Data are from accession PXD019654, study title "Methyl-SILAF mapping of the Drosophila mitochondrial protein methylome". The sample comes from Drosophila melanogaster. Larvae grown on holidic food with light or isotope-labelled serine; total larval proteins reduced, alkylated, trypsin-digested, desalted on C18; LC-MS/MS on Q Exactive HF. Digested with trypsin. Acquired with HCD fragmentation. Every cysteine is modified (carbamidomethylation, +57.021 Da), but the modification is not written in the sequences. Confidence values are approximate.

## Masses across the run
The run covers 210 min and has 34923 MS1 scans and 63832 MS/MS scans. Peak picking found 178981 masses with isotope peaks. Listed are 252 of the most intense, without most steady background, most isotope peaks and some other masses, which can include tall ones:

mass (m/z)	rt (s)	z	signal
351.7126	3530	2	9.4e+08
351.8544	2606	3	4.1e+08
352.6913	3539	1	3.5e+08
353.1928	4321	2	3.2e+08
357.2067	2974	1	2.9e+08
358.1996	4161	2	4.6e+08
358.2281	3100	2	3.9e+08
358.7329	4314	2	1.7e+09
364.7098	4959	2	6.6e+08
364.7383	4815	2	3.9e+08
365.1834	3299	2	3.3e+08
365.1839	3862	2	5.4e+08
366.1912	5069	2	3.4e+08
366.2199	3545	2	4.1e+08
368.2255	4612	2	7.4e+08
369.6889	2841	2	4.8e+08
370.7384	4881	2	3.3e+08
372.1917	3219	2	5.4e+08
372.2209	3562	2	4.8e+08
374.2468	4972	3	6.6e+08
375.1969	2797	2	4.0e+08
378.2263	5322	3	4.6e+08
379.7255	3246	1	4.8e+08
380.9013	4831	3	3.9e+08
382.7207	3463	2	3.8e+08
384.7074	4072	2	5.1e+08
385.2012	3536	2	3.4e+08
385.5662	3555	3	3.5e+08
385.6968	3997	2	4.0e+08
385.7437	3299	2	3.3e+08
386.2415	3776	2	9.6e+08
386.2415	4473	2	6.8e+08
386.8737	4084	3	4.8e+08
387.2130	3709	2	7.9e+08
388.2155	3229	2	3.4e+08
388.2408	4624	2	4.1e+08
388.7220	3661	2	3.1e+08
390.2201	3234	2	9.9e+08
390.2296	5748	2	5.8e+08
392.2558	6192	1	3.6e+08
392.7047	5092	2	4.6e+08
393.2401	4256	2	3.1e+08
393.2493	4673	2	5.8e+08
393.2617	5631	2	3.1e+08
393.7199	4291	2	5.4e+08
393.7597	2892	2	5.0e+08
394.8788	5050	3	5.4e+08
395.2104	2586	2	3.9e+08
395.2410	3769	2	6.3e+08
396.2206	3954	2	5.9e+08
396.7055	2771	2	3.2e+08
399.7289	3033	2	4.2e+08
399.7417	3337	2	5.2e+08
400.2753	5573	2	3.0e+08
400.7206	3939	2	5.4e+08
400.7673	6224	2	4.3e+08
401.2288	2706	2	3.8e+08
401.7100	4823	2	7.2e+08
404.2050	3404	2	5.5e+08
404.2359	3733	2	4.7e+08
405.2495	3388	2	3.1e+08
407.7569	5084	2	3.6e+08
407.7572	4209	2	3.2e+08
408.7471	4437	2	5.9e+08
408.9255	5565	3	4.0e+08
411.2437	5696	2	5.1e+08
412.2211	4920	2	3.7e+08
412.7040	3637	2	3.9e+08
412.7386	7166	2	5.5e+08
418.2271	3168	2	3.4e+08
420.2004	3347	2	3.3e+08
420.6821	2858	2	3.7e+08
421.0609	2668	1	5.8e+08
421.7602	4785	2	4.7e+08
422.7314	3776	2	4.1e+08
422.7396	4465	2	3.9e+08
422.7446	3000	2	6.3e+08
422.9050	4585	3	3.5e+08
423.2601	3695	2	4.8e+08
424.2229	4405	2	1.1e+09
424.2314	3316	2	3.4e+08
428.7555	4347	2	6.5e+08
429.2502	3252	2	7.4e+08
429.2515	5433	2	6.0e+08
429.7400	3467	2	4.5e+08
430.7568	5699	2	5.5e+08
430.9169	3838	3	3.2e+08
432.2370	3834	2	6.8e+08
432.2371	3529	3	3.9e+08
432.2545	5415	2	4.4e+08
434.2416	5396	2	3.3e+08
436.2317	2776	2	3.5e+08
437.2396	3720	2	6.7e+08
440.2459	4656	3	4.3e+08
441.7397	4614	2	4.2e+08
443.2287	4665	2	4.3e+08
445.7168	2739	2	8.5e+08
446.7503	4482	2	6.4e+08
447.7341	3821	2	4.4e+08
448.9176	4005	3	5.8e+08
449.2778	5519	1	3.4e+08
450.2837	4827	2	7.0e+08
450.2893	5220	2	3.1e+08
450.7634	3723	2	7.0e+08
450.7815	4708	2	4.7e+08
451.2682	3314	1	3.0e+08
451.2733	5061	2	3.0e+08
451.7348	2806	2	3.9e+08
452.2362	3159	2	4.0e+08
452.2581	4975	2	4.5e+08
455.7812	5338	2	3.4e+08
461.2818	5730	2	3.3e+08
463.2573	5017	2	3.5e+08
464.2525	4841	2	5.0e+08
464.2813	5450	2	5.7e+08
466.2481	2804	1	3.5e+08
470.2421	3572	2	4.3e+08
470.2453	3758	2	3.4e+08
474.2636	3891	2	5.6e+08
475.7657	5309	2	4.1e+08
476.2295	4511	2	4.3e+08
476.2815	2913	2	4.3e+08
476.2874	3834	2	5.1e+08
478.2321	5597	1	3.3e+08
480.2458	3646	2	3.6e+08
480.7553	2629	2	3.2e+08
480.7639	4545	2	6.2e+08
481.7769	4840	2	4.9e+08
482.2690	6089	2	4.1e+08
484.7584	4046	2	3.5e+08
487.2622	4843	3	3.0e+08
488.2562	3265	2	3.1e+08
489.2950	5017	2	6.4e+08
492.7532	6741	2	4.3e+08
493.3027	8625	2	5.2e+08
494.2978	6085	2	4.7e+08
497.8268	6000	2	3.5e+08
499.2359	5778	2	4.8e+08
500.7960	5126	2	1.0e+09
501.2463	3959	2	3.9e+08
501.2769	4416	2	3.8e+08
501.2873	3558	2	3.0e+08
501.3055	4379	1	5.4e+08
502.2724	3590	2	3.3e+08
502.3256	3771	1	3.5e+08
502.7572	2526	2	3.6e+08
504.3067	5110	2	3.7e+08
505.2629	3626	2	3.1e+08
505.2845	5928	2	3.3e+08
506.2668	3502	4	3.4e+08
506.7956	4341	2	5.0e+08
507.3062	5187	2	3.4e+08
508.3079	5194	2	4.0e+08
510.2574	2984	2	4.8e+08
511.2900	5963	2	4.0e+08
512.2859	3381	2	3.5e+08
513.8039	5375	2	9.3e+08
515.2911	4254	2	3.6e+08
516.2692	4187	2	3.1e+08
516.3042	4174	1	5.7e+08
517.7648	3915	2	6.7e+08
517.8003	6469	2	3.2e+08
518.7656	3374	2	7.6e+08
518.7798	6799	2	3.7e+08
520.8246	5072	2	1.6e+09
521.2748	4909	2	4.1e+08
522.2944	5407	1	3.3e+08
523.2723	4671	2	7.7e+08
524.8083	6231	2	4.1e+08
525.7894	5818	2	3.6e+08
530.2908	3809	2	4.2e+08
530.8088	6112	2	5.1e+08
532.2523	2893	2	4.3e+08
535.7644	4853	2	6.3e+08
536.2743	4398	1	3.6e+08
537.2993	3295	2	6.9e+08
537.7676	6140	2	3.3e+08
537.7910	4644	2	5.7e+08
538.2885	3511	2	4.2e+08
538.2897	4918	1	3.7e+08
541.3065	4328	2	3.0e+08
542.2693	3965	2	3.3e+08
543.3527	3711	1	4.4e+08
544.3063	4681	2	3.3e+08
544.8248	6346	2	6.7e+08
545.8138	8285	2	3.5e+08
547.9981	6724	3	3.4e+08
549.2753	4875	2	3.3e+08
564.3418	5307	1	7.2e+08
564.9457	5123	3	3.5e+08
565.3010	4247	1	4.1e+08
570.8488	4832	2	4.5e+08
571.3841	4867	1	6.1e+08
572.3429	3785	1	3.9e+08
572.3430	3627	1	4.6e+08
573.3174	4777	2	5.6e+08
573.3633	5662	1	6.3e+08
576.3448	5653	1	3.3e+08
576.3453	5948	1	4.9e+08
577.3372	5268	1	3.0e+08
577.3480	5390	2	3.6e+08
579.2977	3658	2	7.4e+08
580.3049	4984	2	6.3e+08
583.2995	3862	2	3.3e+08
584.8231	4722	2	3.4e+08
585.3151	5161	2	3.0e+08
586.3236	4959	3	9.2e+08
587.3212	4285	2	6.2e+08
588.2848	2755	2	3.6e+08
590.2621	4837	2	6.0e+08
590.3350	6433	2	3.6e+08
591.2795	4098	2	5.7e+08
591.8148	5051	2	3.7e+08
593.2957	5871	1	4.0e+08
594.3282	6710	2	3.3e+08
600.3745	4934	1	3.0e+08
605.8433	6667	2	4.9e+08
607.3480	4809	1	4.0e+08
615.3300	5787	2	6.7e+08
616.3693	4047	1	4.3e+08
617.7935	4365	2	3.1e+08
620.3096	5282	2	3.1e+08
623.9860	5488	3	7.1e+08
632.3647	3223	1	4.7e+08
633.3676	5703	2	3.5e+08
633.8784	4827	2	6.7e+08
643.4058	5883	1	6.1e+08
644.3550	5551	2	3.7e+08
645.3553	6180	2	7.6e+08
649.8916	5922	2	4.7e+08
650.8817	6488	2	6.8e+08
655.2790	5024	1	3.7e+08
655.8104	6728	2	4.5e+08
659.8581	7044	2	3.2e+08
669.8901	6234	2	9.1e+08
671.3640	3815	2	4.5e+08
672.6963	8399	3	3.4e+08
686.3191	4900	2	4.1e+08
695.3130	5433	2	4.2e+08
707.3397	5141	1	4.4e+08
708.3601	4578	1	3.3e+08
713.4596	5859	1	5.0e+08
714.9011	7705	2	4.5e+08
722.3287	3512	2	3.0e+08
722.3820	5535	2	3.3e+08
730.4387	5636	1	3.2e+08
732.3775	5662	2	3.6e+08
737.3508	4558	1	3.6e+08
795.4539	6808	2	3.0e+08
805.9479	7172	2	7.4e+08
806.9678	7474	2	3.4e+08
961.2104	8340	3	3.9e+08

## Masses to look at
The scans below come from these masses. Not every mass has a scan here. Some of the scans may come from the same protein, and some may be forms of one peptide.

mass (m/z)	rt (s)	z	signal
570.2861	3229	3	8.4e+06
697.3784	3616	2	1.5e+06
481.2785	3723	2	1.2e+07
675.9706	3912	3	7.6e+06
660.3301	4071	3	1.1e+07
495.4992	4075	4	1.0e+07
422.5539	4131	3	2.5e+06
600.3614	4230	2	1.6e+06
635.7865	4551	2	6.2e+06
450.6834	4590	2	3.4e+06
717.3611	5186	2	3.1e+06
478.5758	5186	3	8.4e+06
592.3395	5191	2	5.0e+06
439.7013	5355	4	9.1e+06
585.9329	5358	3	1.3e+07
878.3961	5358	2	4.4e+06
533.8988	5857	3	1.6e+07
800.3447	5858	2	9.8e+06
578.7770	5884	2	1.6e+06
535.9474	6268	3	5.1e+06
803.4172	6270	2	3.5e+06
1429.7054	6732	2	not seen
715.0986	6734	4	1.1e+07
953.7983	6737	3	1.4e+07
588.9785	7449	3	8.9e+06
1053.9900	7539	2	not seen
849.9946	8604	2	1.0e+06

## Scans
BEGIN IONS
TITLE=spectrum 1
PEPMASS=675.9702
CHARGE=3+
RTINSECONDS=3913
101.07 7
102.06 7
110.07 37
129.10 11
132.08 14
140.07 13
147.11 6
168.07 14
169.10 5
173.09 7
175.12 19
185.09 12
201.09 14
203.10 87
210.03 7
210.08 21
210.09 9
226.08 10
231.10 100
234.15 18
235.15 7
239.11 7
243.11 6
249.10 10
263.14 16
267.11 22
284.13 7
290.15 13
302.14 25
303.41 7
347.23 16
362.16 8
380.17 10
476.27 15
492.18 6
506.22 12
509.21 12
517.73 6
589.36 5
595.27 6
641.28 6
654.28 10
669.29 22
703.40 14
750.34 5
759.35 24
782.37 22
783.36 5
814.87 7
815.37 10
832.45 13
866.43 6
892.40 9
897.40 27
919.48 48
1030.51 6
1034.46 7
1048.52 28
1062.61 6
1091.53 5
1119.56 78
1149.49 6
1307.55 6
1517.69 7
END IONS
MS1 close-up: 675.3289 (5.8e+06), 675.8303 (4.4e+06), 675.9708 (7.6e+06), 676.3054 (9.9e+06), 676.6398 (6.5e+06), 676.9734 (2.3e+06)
Interpretation: NQHEPISADHDLYSEDR
Assignment confidence: 99%
Source protein: RE31024p (CG3192-RB, C7LAB3)
Identified fragments: imm(Q) at 101.07; imm(E) at 102.06; imm(H) at 110.07; y1+ at 175.12; b2-NH3+ at 226.08; b2+ at 243.11; y2+ at 290.15; b3-H2O+ at 362.16; b3+ at 380.17; b4-NH3+ at 492.18; y4+ at 506.22; b4+ at 509.21; y8++ at 517.73; y15+++ at 595.27; y11++ at 654.28; y5+ at 669.29; y13-H2O++ at 750.34; y13++ at 759.35; y6+ at 782.37; y14-H2O++ at 814.87; y14-H2O++ isotope at 815.37; y15++ at 892.40; y7+ at 897.40; y8+ at 1034.46; y9+ at 1149.49; y11+ at 1307.55; y13+ at 1517.69
Probable co-eluting peptide: TEAESENLELSK/2 at m/z 675.33, with y1+ at 147.11; b2+ at 231.10; y2+ at 234.15; b3+ at 302.14; y3+ at 347.23; y4+ at 476.27; y5+ at 589.36; y6+ at 703.40; y7+ at 832.45; y8+ at 919.48; y9+ at 1048.52; y10+ at 1119.56

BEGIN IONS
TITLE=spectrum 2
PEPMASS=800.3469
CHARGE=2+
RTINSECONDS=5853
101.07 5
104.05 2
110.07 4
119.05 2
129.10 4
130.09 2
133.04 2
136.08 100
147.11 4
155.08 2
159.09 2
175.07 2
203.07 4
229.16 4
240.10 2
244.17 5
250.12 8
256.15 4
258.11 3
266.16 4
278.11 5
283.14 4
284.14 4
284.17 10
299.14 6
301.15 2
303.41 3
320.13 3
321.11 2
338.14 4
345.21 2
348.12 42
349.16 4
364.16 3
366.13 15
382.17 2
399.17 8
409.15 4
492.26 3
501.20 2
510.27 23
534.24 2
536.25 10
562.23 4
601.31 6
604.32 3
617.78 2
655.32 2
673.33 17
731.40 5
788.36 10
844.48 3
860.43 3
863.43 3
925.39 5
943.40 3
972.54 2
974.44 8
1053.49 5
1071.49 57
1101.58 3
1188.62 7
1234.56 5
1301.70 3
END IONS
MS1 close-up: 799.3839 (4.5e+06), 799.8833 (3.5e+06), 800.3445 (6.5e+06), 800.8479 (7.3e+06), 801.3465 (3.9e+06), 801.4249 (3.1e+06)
Interpretation: DSYYPWDYPEHK
Assignment confidence: 99%
Source protein: RE31024p (CG3192-RB, C7LAB3)
Identified fragments: imm(H) at 110.07; y1-H2O+ at 129.10; y1-NH3+ at 130.09; imm(Y) at 136.08; y1+ at 147.11; imm(W) at 159.09; a2+ at 175.07; b2+ at 203.07; internal PW-CO at 256.15; y2-H2O+ at 266.16; internal PW at 284.14; y2+ at 284.17; a3+ at 338.14; b3-H2O+ at 348.12; internal PEH at 364.16; b3+ at 366.13; internal PWD at 399.17; y4-H2O+ at 492.26; y4+ at 510.27; y8++ at 536.25; internal YPWD at 562.23; y9++ at 617.78; y5-H2O+ at 655.32; y5+ at 673.33; y6+ at 788.36; y7+ at 974.44; y8-H2O+ at 1053.49; y8+ at 1071.49; y9+ at 1234.56

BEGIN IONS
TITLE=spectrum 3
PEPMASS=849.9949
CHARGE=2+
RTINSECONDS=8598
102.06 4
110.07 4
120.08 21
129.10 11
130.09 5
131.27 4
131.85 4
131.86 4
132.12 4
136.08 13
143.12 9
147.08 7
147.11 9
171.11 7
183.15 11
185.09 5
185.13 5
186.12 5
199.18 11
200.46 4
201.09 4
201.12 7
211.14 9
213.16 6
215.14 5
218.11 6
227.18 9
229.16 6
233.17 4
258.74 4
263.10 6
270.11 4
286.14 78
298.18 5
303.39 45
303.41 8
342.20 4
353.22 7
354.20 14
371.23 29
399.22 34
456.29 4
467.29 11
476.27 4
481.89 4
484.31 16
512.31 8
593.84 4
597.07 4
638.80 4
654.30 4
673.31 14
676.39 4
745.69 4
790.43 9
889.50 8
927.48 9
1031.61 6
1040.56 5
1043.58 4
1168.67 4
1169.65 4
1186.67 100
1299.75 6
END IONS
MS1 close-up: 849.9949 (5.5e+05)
Interpretation: LGDLLPSIVNSLTDLK at M+1
Assignment confidence: 99%
Source protein: FI11325p (Dmel\CG5567, Q9VVL5)
Identified fragments: y1-H2O+ at 129.10; y1-NH3+ at 130.09; a2+ at 143.12; y1+ at 147.11; b2+ at 171.11; internal LP-CO at 183.15; internal PS at 185.09; internal LL-CO at 199.18; internal SI at 201.12; internal LP at 211.14; internal IV at 213.16; internal LT at 215.14; internal LL at 227.18; b3+ at 286.14; internal LPS at 298.18; internal DLL at 342.20; a4+ at 371.23; b4+ at 399.22; y4+ at 476.27; a5+ at 484.31; b5+ at 512.31; y11++ at 593.84; y6+ at 676.39; y7+ at 790.43; y8+ at 889.50; y11-H2O+ at 1168.67; y11-NH3+ at 1169.65; y11+ at 1186.67; y12+ at 1299.75

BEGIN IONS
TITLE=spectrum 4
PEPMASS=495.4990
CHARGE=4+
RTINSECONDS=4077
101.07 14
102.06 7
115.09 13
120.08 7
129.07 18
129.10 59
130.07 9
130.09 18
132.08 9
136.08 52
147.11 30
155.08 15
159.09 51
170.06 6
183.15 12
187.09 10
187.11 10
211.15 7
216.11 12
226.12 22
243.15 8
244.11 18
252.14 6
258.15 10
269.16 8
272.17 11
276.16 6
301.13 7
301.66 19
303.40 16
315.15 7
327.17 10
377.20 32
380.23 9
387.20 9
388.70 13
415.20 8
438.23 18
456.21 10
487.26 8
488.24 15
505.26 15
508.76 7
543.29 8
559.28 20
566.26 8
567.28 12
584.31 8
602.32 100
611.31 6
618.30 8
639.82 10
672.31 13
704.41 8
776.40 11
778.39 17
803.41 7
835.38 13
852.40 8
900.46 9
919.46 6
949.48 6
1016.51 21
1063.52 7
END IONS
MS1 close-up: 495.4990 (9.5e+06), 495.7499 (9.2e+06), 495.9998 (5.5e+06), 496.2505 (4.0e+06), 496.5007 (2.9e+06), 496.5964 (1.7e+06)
Interpretation: AGWNKDYKPGPYPQTEK
Assignment confidence: 99%
Source protein: RE31024p (CG3192-RB, C7LAB3)
Identified fragments: a2+ at 101.07; imm(E) at 102.06; b2+ at 129.07; y1-H2O+ at 129.10; y1-NH3+ at 130.09; imm(Y) at 136.08; y1+ at 147.11; internal PG at 155.08; imm(W) at 159.09; internal GW-CO at 216.11; internal PQ at 226.12; internal NK at 243.15; internal GW at 244.11; internal PGP at 252.14; y2-H2O+ at 258.15; y2+ at 276.16; internal WN at 301.13; y5++ at 301.66; b3+ at 315.15; internal PQT at 327.17; y3+ at 377.20; internal KPGP at 380.23; internal PGPY at 415.20; internal PQTE at 456.21; y4-H2O+ at 487.26; y4-NH3+ at 488.24; y4+ at 505.26; y9++ at 508.76; b10++ at 559.28; y5-H2O+ at 584.31; y5+ at 602.32; b6+ at 672.31; b7+ at 835.38; y8+ at 919.46; y9+ at 1016.51

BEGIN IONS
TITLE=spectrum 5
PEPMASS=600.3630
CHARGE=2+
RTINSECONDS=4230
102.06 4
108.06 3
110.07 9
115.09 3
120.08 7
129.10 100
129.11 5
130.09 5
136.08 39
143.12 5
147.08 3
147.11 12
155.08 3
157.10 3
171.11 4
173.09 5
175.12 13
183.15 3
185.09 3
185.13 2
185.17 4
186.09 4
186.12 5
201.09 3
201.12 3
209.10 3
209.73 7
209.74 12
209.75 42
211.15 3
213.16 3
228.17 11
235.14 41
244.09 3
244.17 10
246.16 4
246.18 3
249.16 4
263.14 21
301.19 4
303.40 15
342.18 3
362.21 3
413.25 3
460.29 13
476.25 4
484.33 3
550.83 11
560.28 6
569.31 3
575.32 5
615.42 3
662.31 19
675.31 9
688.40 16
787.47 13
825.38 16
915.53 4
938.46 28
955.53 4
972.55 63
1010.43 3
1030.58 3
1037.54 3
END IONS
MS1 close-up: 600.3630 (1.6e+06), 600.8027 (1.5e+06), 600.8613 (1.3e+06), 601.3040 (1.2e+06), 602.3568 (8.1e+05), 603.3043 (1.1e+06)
Interpretation: VKGQVLDTLAR
Assignment confidence: 99%
Source protein: Xaa-Pro aminopeptidase ApepP (ApepP, Q9VJG0)
Identified fragments: y1+ at 175.12; b2-NH3+ at 211.15; b2+ at 228.17; y2+ at 246.16; b7-NH3++ at 362.21; b4+ at 413.25; y4+ at 460.29; y10++ at 550.83; y5+ at 575.32; y6+ at 688.40; y7+ at 787.47; y8+ at 915.53; y9-NH3+ at 955.53; y9+ at 972.55
Probable co-eluting peptide: YVLYGENGTGK/2 at m/z 600.80, with y1+ at 147.11; b2+ at 263.14; y5+ at 476.25; y7+ at 662.31; y8+ at 825.38; y9+ at 938.46

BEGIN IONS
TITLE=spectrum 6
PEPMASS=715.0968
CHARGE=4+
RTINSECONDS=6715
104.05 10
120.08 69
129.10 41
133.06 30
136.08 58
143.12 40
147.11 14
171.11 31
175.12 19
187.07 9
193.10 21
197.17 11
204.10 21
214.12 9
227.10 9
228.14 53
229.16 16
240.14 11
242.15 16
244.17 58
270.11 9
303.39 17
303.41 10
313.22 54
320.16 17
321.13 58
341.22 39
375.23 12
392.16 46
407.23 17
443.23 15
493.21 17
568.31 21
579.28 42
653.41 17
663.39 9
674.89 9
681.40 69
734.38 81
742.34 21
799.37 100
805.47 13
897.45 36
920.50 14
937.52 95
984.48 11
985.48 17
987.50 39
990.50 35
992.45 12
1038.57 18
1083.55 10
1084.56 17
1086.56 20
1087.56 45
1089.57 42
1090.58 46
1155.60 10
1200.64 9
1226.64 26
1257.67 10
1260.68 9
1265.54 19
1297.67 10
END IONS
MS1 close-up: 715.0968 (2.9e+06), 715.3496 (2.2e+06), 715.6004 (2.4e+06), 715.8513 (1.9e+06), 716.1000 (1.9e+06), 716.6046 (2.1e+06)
Interpretation: KYYLLPEEYKPYADDGLGYGDYPK
Assignment confidence: 90%
Source protein: RE31024p (CG3192-RB, C7LAB3)
Identified fragments: y1-H2O+ at 129.10; imm(Y) at 136.08; y1+ at 147.11; internal GLG at 228.14; y2+ at 244.17; y3+ at 407.23; b4+ at 568.31; y5+ at 579.28; a5+ at 653.41; b5-H2O+ at 663.39; b5+ at 681.40; y6+ at 742.34; y7+ at 799.37

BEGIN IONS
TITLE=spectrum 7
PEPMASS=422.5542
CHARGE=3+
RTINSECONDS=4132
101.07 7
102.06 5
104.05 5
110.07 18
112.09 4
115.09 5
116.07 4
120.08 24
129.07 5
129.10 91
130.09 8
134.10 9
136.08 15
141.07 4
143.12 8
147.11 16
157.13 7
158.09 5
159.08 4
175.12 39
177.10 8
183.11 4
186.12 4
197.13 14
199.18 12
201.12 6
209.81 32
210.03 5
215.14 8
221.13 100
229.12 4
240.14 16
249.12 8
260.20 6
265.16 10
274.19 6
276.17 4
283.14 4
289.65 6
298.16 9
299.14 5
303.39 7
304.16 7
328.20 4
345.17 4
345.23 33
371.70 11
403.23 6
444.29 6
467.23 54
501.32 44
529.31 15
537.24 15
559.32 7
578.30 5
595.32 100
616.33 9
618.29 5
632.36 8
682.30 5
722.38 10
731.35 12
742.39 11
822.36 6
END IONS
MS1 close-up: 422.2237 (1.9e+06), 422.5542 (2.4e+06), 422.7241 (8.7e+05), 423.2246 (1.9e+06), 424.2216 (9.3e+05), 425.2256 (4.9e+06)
Interpretation: NVHEGPMGVGIR
Assignment confidence: 99%
Source protein: Xaa-Pro aminopeptidase ApepP (ApepP, Q9VJG0)
Identified fragments: imm(E) at 102.06; imm(M) at 104.05; imm(H) at 110.07; imm(R-NH3) at 112.09; y1-NH3+ at 158.09; y1+ at 175.12; a2+ at 186.12; y3-NH3+ at 328.20; y3+ at 345.23; y4+ at 444.29; y5+ at 501.32; b5+ at 537.24; y6+ at 632.36; b8+ at 822.36

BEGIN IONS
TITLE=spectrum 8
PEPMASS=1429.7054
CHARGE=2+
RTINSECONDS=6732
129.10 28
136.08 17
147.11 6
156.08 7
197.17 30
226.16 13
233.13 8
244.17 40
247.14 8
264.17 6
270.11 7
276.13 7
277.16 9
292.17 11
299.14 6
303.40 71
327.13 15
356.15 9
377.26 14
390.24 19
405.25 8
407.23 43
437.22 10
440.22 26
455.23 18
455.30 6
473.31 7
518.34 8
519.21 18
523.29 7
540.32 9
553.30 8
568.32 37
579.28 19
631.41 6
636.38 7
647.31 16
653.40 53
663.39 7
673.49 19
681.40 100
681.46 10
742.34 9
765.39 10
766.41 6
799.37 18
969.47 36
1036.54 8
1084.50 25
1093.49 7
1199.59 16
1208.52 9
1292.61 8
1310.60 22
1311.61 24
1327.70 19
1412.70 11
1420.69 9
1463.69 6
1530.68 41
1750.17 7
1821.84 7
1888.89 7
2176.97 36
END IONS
Interpretation: KYYLLPEEYKPYADDGLGYGDYPK at M+1
Assignment confidence: 90%
Source protein: RE31024p (CG3192-RB, C7LAB3)
Identified fragments: y1-H2O+ at 129.10; imm(Y) at 136.08; y1+ at 147.11; y2-H2O+ at 226.16; y2+ at 244.17; a2+ at 264.17; internal YL at 277.16; b2+ at 292.17; internal YY-CO at 299.14; internal YY at 327.13; internal PEE at 356.15; internal YLL at 390.24; y3+ at 407.23; b3-H2O+ at 437.22; internal YYL at 440.22; b3+ at 455.23; internal PEEY at 519.21; a4+ at 540.32; internal YYLL at 553.30; b4+ at 568.32; y5+ at 579.28; internal PEEYK at 647.31; a5+ at 653.40; b5-H2O+ at 663.39; b5+ at 681.40; y6+ at 742.34; y7+ at 799.37; y9+ at 969.47; b8+ at 1036.54; y10+ at 1084.50; b9+ at 1199.59; b10+ at 1327.70; parent-NH3++ at 1420.69; y14+ at 1530.68; y16+ at 1821.84; b15+ at 1888.89; y19+ at 2176.97

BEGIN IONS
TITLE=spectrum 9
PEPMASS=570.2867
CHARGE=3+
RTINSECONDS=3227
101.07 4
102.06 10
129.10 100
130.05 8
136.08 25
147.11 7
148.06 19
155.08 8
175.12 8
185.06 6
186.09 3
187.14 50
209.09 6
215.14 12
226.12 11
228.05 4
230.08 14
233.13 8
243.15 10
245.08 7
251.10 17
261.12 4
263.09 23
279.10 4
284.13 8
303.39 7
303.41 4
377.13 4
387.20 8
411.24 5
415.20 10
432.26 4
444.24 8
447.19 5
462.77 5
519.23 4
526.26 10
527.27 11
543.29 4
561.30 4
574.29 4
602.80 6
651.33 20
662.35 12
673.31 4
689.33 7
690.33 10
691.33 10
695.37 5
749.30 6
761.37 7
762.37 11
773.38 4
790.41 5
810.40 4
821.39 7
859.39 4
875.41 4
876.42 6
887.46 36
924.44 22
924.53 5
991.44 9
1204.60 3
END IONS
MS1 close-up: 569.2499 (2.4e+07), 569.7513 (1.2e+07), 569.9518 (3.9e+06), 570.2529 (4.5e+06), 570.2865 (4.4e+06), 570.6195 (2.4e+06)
Interpretation: DYKPGPYPQTEKER at M+1
Assignment confidence: 99%
Source protein: RE31024p (CG3192-RB, C7LAB3)
Identified fragments: imm(Q) at 101.07; imm(E) at 102.06; imm(Y) at 136.08; y1+ at 175.12; a2+ at 251.10; b2+ at 279.10; internal PGPY at 415.20; y3+ at 432.26; y7++ at 444.24; y4-H2O+ at 543.29; y4+ at 561.30; y9++ at 574.29; y10++ at 602.80; y11++ at 651.33; y5+ at 662.35; y6-NH3+ at 773.38; y6+ at 790.41; b7+ at 821.39; y7+ at 887.46; y10+ at 1204.60

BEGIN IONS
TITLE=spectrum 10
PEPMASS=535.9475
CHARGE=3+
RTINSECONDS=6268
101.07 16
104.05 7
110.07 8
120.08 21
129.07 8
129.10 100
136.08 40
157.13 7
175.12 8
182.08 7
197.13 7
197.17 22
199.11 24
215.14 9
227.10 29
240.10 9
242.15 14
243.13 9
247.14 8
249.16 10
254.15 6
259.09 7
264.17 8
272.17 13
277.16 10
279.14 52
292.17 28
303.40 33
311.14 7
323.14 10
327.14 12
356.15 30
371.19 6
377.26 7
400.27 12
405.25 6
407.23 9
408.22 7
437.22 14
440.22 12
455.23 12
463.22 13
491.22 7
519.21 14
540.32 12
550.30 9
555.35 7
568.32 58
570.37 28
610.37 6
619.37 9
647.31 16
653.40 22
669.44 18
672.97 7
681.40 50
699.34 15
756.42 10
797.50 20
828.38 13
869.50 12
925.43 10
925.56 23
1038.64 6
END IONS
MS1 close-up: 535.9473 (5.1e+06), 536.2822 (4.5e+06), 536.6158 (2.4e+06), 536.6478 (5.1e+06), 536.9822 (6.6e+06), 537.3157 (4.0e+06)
Interpretation: KYYLLPEEYKPY
Assignment confidence: 99%
Source protein: RE31024p (CG3192-RB, C7LAB3)
Identified fragments: imm(Y) at 136.08; y1+ at 182.08; a2+ at 264.17; y2+ at 279.14; b2+ at 292.17; internal PEE at 356.15; y3+ at 407.23; b3-H2O+ at 437.22; internal YYL at 440.22; b3+ at 455.23; y7++ at 463.22; internal PEEY at 519.21; a4+ at 540.32; b4-H2O+ at 550.30; b4+ at 568.32; internal PEEYK at 647.31; a5+ at 653.40; b5+ at 681.40; y5+ at 699.34; y6+ at 828.38; y7+ at 925.43

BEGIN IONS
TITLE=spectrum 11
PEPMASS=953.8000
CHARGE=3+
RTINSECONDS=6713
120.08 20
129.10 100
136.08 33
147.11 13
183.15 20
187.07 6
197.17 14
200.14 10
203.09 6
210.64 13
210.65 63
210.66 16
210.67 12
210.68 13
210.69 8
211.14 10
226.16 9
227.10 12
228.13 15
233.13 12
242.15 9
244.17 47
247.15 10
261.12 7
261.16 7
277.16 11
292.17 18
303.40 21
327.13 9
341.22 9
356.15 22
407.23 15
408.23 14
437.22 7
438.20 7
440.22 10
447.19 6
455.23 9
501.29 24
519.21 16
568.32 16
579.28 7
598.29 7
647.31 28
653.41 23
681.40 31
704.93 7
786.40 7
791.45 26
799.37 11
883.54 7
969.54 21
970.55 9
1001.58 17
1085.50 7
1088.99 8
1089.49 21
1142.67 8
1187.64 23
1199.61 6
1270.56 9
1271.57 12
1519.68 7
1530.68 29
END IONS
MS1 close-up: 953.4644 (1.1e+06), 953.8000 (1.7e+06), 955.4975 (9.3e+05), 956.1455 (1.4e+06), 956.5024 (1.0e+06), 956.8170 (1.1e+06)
Interpretation: KYYLLPEEYKPYADDGLGYGDYPK at M+2
Assignment confidence: 99%
Source protein: RE31024p (CG3192-RB, C7LAB3)
Identified fragments: y1-H2O+ at 129.10; imm(Y) at 136.08; y1+ at 147.11; y2-H2O+ at 226.16; internal GLG at 228.13; y2+ at 244.17; b2+ at 292.17; internal PEE at 356.15; y3+ at 407.23; b3-H2O+ at 437.22; b3-NH3+ at 438.20; internal YYL at 440.22; internal PYAD at 447.19; b3+ at 455.23; internal PEEY at 519.21; b4+ at 568.32; y5+ at 579.28; internal PEEYK at 647.31; a5+ at 653.41; b5+ at 681.40; y7+ at 799.37; y19++ at 1088.99; y19++ isotope at 1089.49; b9+ at 1199.61; y12+ at 1270.56; y12+ isotope at 1271.57; y14+ at 1530.68

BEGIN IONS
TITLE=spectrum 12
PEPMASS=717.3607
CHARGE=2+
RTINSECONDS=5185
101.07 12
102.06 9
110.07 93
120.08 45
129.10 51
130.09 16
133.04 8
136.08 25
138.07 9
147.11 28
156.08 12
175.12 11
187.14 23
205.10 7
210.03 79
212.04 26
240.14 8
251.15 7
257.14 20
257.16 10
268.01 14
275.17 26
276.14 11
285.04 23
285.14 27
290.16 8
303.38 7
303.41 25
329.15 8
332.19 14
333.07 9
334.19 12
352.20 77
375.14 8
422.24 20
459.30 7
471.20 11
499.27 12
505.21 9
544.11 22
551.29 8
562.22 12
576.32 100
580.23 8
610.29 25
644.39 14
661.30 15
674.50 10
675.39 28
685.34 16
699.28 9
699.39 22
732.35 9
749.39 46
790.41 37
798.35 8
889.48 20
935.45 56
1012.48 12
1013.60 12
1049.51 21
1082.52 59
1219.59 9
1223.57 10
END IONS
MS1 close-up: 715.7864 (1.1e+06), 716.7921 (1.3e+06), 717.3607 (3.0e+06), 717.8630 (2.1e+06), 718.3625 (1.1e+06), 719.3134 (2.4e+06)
Interpretation: TLHFGEPTEFQK
Assignment confidence: 99%
Source protein: Xaa-Pro aminopeptidase ApepP (ApepP, Q9VJG0)
Identified fragments: imm(Q) at 101.07; imm(E) at 102.06; imm(H) at 110.07; imm(F) at 120.08; y1-H2O+ at 129.10; y1-NH3+ at 130.09; y1+ at 147.11; a2+ at 187.14; internal FG at 205.10; internal LH at 251.15; internal HF-CO at 257.14; y2-H2O+ at 257.16; y2+ at 275.17; internal FQ at 276.14; internal HF at 285.14; b3-H2O+ at 334.19; b3+ at 352.20; y3+ at 422.24; internal HFGE at 471.20; b4+ at 499.27; y4+ at 551.29; y10++ at 610.29; b6+ at 685.34; y6+ at 749.39; y8+ at 935.45; b9+ at 1012.48; y9+ at 1082.52; y10+ at 1219.59

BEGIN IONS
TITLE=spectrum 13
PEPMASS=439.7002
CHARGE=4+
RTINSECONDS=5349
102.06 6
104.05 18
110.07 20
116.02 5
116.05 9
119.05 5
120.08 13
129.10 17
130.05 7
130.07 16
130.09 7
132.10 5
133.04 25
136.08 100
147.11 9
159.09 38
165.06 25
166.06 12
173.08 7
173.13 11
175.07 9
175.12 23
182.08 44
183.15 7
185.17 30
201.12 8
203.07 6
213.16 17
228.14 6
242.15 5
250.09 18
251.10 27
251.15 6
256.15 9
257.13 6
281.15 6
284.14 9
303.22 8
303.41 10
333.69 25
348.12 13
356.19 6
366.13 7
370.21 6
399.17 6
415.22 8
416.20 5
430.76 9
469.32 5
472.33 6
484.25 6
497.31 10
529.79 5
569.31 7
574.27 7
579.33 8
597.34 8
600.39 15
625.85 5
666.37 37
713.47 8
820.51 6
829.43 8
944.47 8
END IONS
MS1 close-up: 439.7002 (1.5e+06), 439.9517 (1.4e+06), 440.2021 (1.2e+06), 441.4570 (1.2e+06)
Against scan 2, this peptide measures about 156.09 Da heavier. Recurring here: that scan's b2+ and b3+. Shifted by that mass: that scan's y4+ to 666.37 (y5+ here), y5+ to 829.43 (y6+ here), y6+ to 944.47 (y7+ here).
Interpretation: DSYYPWDYPEHKR
Assignment confidence: 99%
Source protein: RE31024p (CG3192-RB, C7LAB3)
Identified fragments: imm(E) at 102.06; imm(H) at 110.07; imm(Y) at 136.08; imm(W) at 159.09; a2+ at 175.07; y1+ at 175.12; b2+ at 203.07; y2+ at 303.22; y5++ at 333.69; b3-H2O+ at 348.12; b3+ at 366.13; internal PWD at 399.17; y6++ at 415.22; y5+ at 666.37; y6+ at 829.43; y7+ at 944.47

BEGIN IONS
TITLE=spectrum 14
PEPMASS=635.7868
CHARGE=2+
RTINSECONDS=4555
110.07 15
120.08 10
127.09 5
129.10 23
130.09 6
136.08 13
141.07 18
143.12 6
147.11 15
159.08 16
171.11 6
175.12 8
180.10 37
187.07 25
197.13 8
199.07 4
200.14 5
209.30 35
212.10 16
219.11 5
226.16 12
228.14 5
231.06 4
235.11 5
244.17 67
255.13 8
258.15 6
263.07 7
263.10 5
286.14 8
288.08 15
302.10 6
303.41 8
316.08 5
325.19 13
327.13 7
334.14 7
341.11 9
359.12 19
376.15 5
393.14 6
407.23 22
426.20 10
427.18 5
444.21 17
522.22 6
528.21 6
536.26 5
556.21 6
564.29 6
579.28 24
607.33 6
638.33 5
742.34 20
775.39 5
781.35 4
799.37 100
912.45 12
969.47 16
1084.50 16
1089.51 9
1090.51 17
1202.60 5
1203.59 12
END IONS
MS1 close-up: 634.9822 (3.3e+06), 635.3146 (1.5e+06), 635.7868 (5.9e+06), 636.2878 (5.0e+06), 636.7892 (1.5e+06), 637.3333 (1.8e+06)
Against scan 6, this peptide measures about 1586.80 Da lighter. The peaks in common include that scan's y1+, y2+, y3+, y5+, y6+ and y7+.
Interpretation: ADDGLGYGDYPK
Assignment confidence: 99%
Source protein: RE31024p (CG3192-RB, C7LAB3)
Identified fragments: y1-H2O+ at 129.10; y1-NH3+ at 130.09; imm(Y) at 136.08; internal GL-CO at 143.12; y1+ at 147.11; a2+ at 159.08; internal GL at 171.11; b2+ at 187.07; y2-H2O+ at 226.16; internal GLG at 228.14; internal DD at 231.06; y2+ at 244.17; internal DGL at 286.14; internal DDG at 288.08; b3+ at 302.10; b4-H2O+ at 341.11; b4+ at 359.12; internal DYP at 376.15; internal GYGD at 393.14; y3+ at 407.23; y5+ at 579.28; y6+ at 742.34; y7-H2O+ at 781.35; y7+ at 799.37; y8+ at 912.45; y9+ at 969.47; y10+ at 1084.50

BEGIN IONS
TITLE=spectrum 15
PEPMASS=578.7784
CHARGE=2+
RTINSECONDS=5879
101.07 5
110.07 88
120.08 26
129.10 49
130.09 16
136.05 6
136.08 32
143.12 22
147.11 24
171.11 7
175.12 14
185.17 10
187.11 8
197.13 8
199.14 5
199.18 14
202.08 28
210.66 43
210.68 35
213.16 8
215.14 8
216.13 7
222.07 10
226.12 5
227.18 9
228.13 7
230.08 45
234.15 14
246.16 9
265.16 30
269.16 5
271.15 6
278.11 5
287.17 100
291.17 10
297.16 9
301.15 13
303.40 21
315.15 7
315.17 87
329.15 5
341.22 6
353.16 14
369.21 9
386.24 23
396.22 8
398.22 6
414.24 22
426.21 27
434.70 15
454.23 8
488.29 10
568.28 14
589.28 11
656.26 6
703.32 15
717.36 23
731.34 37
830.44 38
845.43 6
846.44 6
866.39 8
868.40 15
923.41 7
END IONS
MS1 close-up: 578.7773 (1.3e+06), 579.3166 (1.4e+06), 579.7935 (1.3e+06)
Interpretation: (fo)-FLHYNYGSK
Assignment confidence: 70%
Source protein: Mitochondrial pyruvate carrier 1 (Mpc1, Q7KSC4), if the peptide is right
Identified fragments: imm(H) at 110.07; imm(F) at 120.08; y1-H2O+ at 129.10; y1-NH3+ at 130.09; imm(Y) at 136.08; y1+ at 147.11; y2-H2O+ at 216.13; y2+ at 234.15; b2-H2O+ at 271.15; y3+ at 291.17; a3+ at 398.22; b3+ at 426.21; y7++ at 434.70; y4+ at 454.23; y5+ at 568.28; b4+ at 589.28; b5+ at 703.32; y6+ at 731.34; b6+ at 866.39; y7+ at 868.40; b7+ at 923.41

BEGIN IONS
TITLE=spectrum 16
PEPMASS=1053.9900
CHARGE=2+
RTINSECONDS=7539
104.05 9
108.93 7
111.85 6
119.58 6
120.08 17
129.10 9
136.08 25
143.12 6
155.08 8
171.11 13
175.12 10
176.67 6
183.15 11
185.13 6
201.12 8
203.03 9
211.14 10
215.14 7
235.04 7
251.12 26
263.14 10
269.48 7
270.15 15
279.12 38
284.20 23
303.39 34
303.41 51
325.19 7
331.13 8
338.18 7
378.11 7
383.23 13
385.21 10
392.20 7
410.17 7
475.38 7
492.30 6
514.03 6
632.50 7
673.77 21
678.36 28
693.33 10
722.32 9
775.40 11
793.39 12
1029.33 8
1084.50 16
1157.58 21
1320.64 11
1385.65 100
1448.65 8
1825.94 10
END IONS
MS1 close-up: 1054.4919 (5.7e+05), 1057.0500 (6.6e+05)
Interpretation: MFISNEPGFYQDGEFGIR
Assignment confidence: 90%
Source protein: Xaa-Pro aminopeptidase ApepP (ApepP, Q9VJG0)
Identified fragments: imm(M) at 104.05; imm(F) at 120.08; imm(Y) at 136.08; internal GI-CO at 143.12; internal PG at 155.08; internal GI at 171.11; y1+ at 175.12; internal IS at 201.12; a2+ at 251.12; b2+ at 279.12; internal SNE at 331.13; b3+ at 392.20; y4+ at 492.30; y6+ at 678.36; y12++ at 693.33; b6+ at 722.32; y7+ at 793.39; y9+ at 1084.50; y12+ at 1385.65

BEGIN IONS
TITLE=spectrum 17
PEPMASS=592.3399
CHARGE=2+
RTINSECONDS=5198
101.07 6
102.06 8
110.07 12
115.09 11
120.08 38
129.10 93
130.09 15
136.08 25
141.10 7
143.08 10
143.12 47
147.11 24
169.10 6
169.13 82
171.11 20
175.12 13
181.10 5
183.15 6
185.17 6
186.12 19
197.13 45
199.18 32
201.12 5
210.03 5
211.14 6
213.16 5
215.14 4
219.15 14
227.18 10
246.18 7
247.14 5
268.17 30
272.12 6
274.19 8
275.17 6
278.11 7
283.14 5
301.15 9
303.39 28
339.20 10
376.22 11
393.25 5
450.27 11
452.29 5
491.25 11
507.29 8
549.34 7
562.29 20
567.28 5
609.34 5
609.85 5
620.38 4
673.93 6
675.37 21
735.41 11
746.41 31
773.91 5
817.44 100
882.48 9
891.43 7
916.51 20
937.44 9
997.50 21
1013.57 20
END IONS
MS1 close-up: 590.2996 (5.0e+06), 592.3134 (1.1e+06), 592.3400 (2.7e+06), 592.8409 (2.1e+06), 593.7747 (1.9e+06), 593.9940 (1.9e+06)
Interpretation: GIPVAALADTQK
Assignment confidence: 99%
Source protein: Mitochondrial pyruvate carrier 1 (Mpc1, Q7KSC4)
Identified fragments: imm(Q) at 101.07; y1-H2O+ at 129.10; y1-NH3+ at 130.09; a2+ at 143.12; y1+ at 147.11; b2+ at 171.11; b3+ at 268.17; y2+ at 275.17; internal PVAA at 339.20; y3+ at 376.22; internal PVAAL at 452.29; y4+ at 491.25; y10++ at 507.29; y5+ at 562.29; y6+ at 675.37; y7+ at 746.41; y8+ at 817.44; y9+ at 916.51; y10+ at 1013.57

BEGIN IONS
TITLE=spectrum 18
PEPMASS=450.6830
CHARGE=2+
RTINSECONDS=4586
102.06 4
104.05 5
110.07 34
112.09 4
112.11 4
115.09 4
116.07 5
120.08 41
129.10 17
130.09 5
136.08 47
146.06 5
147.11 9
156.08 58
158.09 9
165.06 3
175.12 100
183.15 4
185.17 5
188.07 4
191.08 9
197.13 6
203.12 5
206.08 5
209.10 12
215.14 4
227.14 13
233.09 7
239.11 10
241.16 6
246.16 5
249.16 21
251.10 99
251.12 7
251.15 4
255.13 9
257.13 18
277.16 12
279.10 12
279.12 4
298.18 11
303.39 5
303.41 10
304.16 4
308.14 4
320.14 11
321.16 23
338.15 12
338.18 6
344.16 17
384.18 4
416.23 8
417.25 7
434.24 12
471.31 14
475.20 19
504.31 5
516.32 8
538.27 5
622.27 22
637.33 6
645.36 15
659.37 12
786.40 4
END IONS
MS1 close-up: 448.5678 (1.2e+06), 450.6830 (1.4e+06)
Interpretation: DYFMSTH
Assignment confidence: 98%
Source protein: Mitochondrial pyruvate carrier 1 (Mpc1, Q7KSC4)
Identified fragments: imm(M) at 104.05; imm(H) at 110.07; imm(F) at 120.08; imm(Y) at 136.08; y1+ at 156.08; y2-H2O+ at 239.11; a2+ at 251.10; internal FM-CO at 251.12; y2+ at 257.13; b2+ at 279.10; internal FM at 279.12; y3+ at 344.16; y4+ at 475.20; y5+ at 622.27

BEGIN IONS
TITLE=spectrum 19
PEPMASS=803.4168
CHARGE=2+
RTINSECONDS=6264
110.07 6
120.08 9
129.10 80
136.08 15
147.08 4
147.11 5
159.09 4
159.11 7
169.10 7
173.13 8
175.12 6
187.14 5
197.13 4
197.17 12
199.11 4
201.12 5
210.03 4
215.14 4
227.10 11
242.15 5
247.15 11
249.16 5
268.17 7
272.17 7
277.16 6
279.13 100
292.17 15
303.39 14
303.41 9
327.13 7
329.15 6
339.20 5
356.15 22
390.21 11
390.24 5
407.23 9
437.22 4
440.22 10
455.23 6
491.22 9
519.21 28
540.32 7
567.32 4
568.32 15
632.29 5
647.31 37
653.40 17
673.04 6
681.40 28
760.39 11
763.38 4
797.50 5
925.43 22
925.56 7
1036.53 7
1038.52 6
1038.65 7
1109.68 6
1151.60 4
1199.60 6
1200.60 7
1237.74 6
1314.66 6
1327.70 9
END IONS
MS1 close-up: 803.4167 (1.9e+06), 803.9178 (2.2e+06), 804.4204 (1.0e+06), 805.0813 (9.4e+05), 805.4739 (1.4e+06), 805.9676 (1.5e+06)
The same neutral mass as scan 10, in a different charge state and at about the same time. Recurring here: that scan's b2+, b3+, b4+, b5+, y2+, y3+ and y7+.
Interpretation: KYYLLPEEYKPY
Assignment confidence: 99%
Source protein: RE31024p (CG3192-RB, C7LAB3)
Identified fragments: imm(Y) at 136.08; y2+ at 279.13; b2+ at 292.17; internal PEE at 356.15; internal YLL at 390.24; y3+ at 407.23; b3-H2O+ at 437.22; internal YYL at 440.22; b3+ at 455.23; internal PEEY at 519.21; a4+ at 540.32; b4+ at 568.32; internal PEEYK at 647.31; a5+ at 653.40; b5+ at 681.40; y7+ at 925.43; b8+ at 1036.53; y8+ at 1038.52; y9+ at 1151.60; b9+ at 1199.60; b9+ isotope at 1200.60; y10+ at 1314.66; b10+ at 1327.70

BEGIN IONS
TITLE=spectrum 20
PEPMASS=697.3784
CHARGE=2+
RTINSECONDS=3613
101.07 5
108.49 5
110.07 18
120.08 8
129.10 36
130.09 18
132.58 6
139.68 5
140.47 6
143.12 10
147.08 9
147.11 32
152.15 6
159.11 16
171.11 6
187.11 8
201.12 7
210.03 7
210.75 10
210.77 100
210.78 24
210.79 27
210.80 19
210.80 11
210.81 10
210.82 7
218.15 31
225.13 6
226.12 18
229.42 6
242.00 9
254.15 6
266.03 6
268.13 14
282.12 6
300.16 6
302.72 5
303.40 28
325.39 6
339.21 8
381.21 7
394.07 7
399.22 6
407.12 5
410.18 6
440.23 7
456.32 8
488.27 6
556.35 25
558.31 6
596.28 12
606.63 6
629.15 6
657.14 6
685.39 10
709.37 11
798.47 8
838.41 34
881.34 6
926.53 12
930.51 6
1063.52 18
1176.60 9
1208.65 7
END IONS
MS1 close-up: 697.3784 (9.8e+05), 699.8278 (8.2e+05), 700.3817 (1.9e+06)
Interpretation: SVSGHQIEPQIAK
Assignment confidence: 99%
Source protein: NADH dehydrogenase (ubiquinone) complex I, assembly factor 6 homolog (sicily, Q9VYS5)
Identified fragments: imm(Q) at 101.07; imm(H) at 110.07; y1-H2O+ at 129.10; y1-NH3+ at 130.09; y1+ at 147.11; a2+ at 159.11; b2+ at 187.11; y2-NH3+ at 201.12; y2+ at 218.15; internal SGH at 282.12; internal PQI at 339.21; internal SGHQ at 410.18; y5+ at 556.35; b6+ at 596.28; y6+ at 685.39; b7+ at 709.37; y7+ at 798.47; b8+ at 838.41; y8+ at 926.53; b10+ at 1063.52; b11+ at 1176.60

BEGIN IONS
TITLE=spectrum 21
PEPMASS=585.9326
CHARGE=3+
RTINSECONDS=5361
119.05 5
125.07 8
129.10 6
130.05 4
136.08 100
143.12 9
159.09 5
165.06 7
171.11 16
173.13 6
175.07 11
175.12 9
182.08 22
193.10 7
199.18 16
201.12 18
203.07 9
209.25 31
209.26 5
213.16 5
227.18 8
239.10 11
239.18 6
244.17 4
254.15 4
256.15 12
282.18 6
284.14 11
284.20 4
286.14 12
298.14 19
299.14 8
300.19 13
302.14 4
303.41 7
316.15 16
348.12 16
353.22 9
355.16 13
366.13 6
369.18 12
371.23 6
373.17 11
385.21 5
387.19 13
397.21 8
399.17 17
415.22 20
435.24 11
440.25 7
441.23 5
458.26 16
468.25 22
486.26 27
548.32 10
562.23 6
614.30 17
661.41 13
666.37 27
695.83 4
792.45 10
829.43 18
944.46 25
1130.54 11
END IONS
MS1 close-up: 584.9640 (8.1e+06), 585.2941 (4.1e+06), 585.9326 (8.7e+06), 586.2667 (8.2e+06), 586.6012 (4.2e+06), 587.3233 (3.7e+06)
The same neutral mass as scan 13, at another charge and at about the same time. Shared peaks include that scan's b2+, b3+, y1+, y5+, y6+, y6++ and y7+.
Interpretation: DSYYPWDYPEHKR
Assignment confidence: 99%
Source protein: RE31024p (CG3192-RB, C7LAB3)
Identified fragments: imm(Y) at 136.08; imm(W) at 159.09; a2+ at 175.07; y1+ at 175.12; b2+ at 203.07; b3-H2O+ at 348.12; b3+ at 366.13; internal PWD at 399.17; y6++ at 415.22; internal YPWD at 562.23; y9++ at 614.30; y5+ at 666.37; y10++ at 695.83; y6+ at 829.43; y7+ at 944.46; y8+ at 1130.54

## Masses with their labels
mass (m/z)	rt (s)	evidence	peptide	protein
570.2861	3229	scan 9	DYKPGPYPQTEKER at M+1	RE31024p (C7LAB3)
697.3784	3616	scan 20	SVSGHQIEPQIAK	sicily
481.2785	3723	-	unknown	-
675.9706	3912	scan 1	NQHEPISADHDLYSEDR	RE31024p (C7LAB3)
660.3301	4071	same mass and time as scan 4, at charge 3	AGWNKDYKPGPYPQTEK	RE31024p (C7LAB3)
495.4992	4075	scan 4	AGWNKDYKPGPYPQTEK	RE31024p (C7LAB3)
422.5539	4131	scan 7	NVHEGPMGVGIR	ApepP
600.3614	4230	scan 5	VKGQVLDTLAR	ApepP
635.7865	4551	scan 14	ADDGLGYGDYPK	RE31024p (C7LAB3)
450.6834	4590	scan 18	DYFMSTH	Mpc1
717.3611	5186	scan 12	TLHFGEPTEFQK	ApepP
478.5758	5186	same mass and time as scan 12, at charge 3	TLHFGEPTEFQK	ApepP
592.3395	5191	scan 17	GIPVAALADTQK	Mpc1
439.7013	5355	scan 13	DSYYPWDYPEHKR	RE31024p (C7LAB3)
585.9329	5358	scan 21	DSYYPWDYPEHKR	RE31024p (C7LAB3)
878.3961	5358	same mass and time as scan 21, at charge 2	DSYYPWDYPEHKR	RE31024p (C7LAB3)
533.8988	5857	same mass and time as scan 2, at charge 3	DSYYPWDYPEHK	RE31024p (C7LAB3)
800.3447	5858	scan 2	DSYYPWDYPEHK	RE31024p (C7LAB3)
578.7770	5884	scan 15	(fo)-FLHYNYGSK (uncertain)	Mpc1, if the peptide is right
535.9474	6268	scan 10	KYYLLPEEYKPY	RE31024p (C7LAB3)
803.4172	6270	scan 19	KYYLLPEEYKPY	RE31024p (C7LAB3)
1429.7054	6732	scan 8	KYYLLPEEYKPYADDGLGYGDYPK at M+1	RE31024p (C7LAB3)
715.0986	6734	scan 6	KYYLLPEEYKPYADDGLGYGDYPK	RE31024p (C7LAB3)
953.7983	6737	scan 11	KYYLLPEEYKPYADDGLGYGDYPK at M+2	RE31024p (C7LAB3)
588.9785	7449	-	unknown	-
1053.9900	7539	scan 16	MFISNEPGFYQDGEFGIR	ApepP
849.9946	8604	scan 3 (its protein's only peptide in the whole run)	LGDLLPSIVNSLTDLK at M+1	FI11325p (Q9VVL5) (rests on one peptide)

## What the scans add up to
- Scans 1, 2, 4, 6, 8, 9, 10, 11, 13, 14, 19 and 21: 8 peptides of RE31024p (CG3192-RB, C7LAB3). These scans cover residues 49-67, 73-96 and 107-136 of its 194 residues.
- Scans 5, 7, 12 and 16: 4 peptides of Xaa-Pro aminopeptidase ApepP (ApepP, Q9VJG0). These scans cover residues 423-434, 456-466, 489-500 and 512-529 of its 613 residues.
- Scans 17 and 18: 2 peptides of Mitochondrial pyruvate carrier 1 (Mpc1, Q7KSC4). These scans cover residues 17-23 and 32-43 of its 107 residues. Scan 15 may belong here too.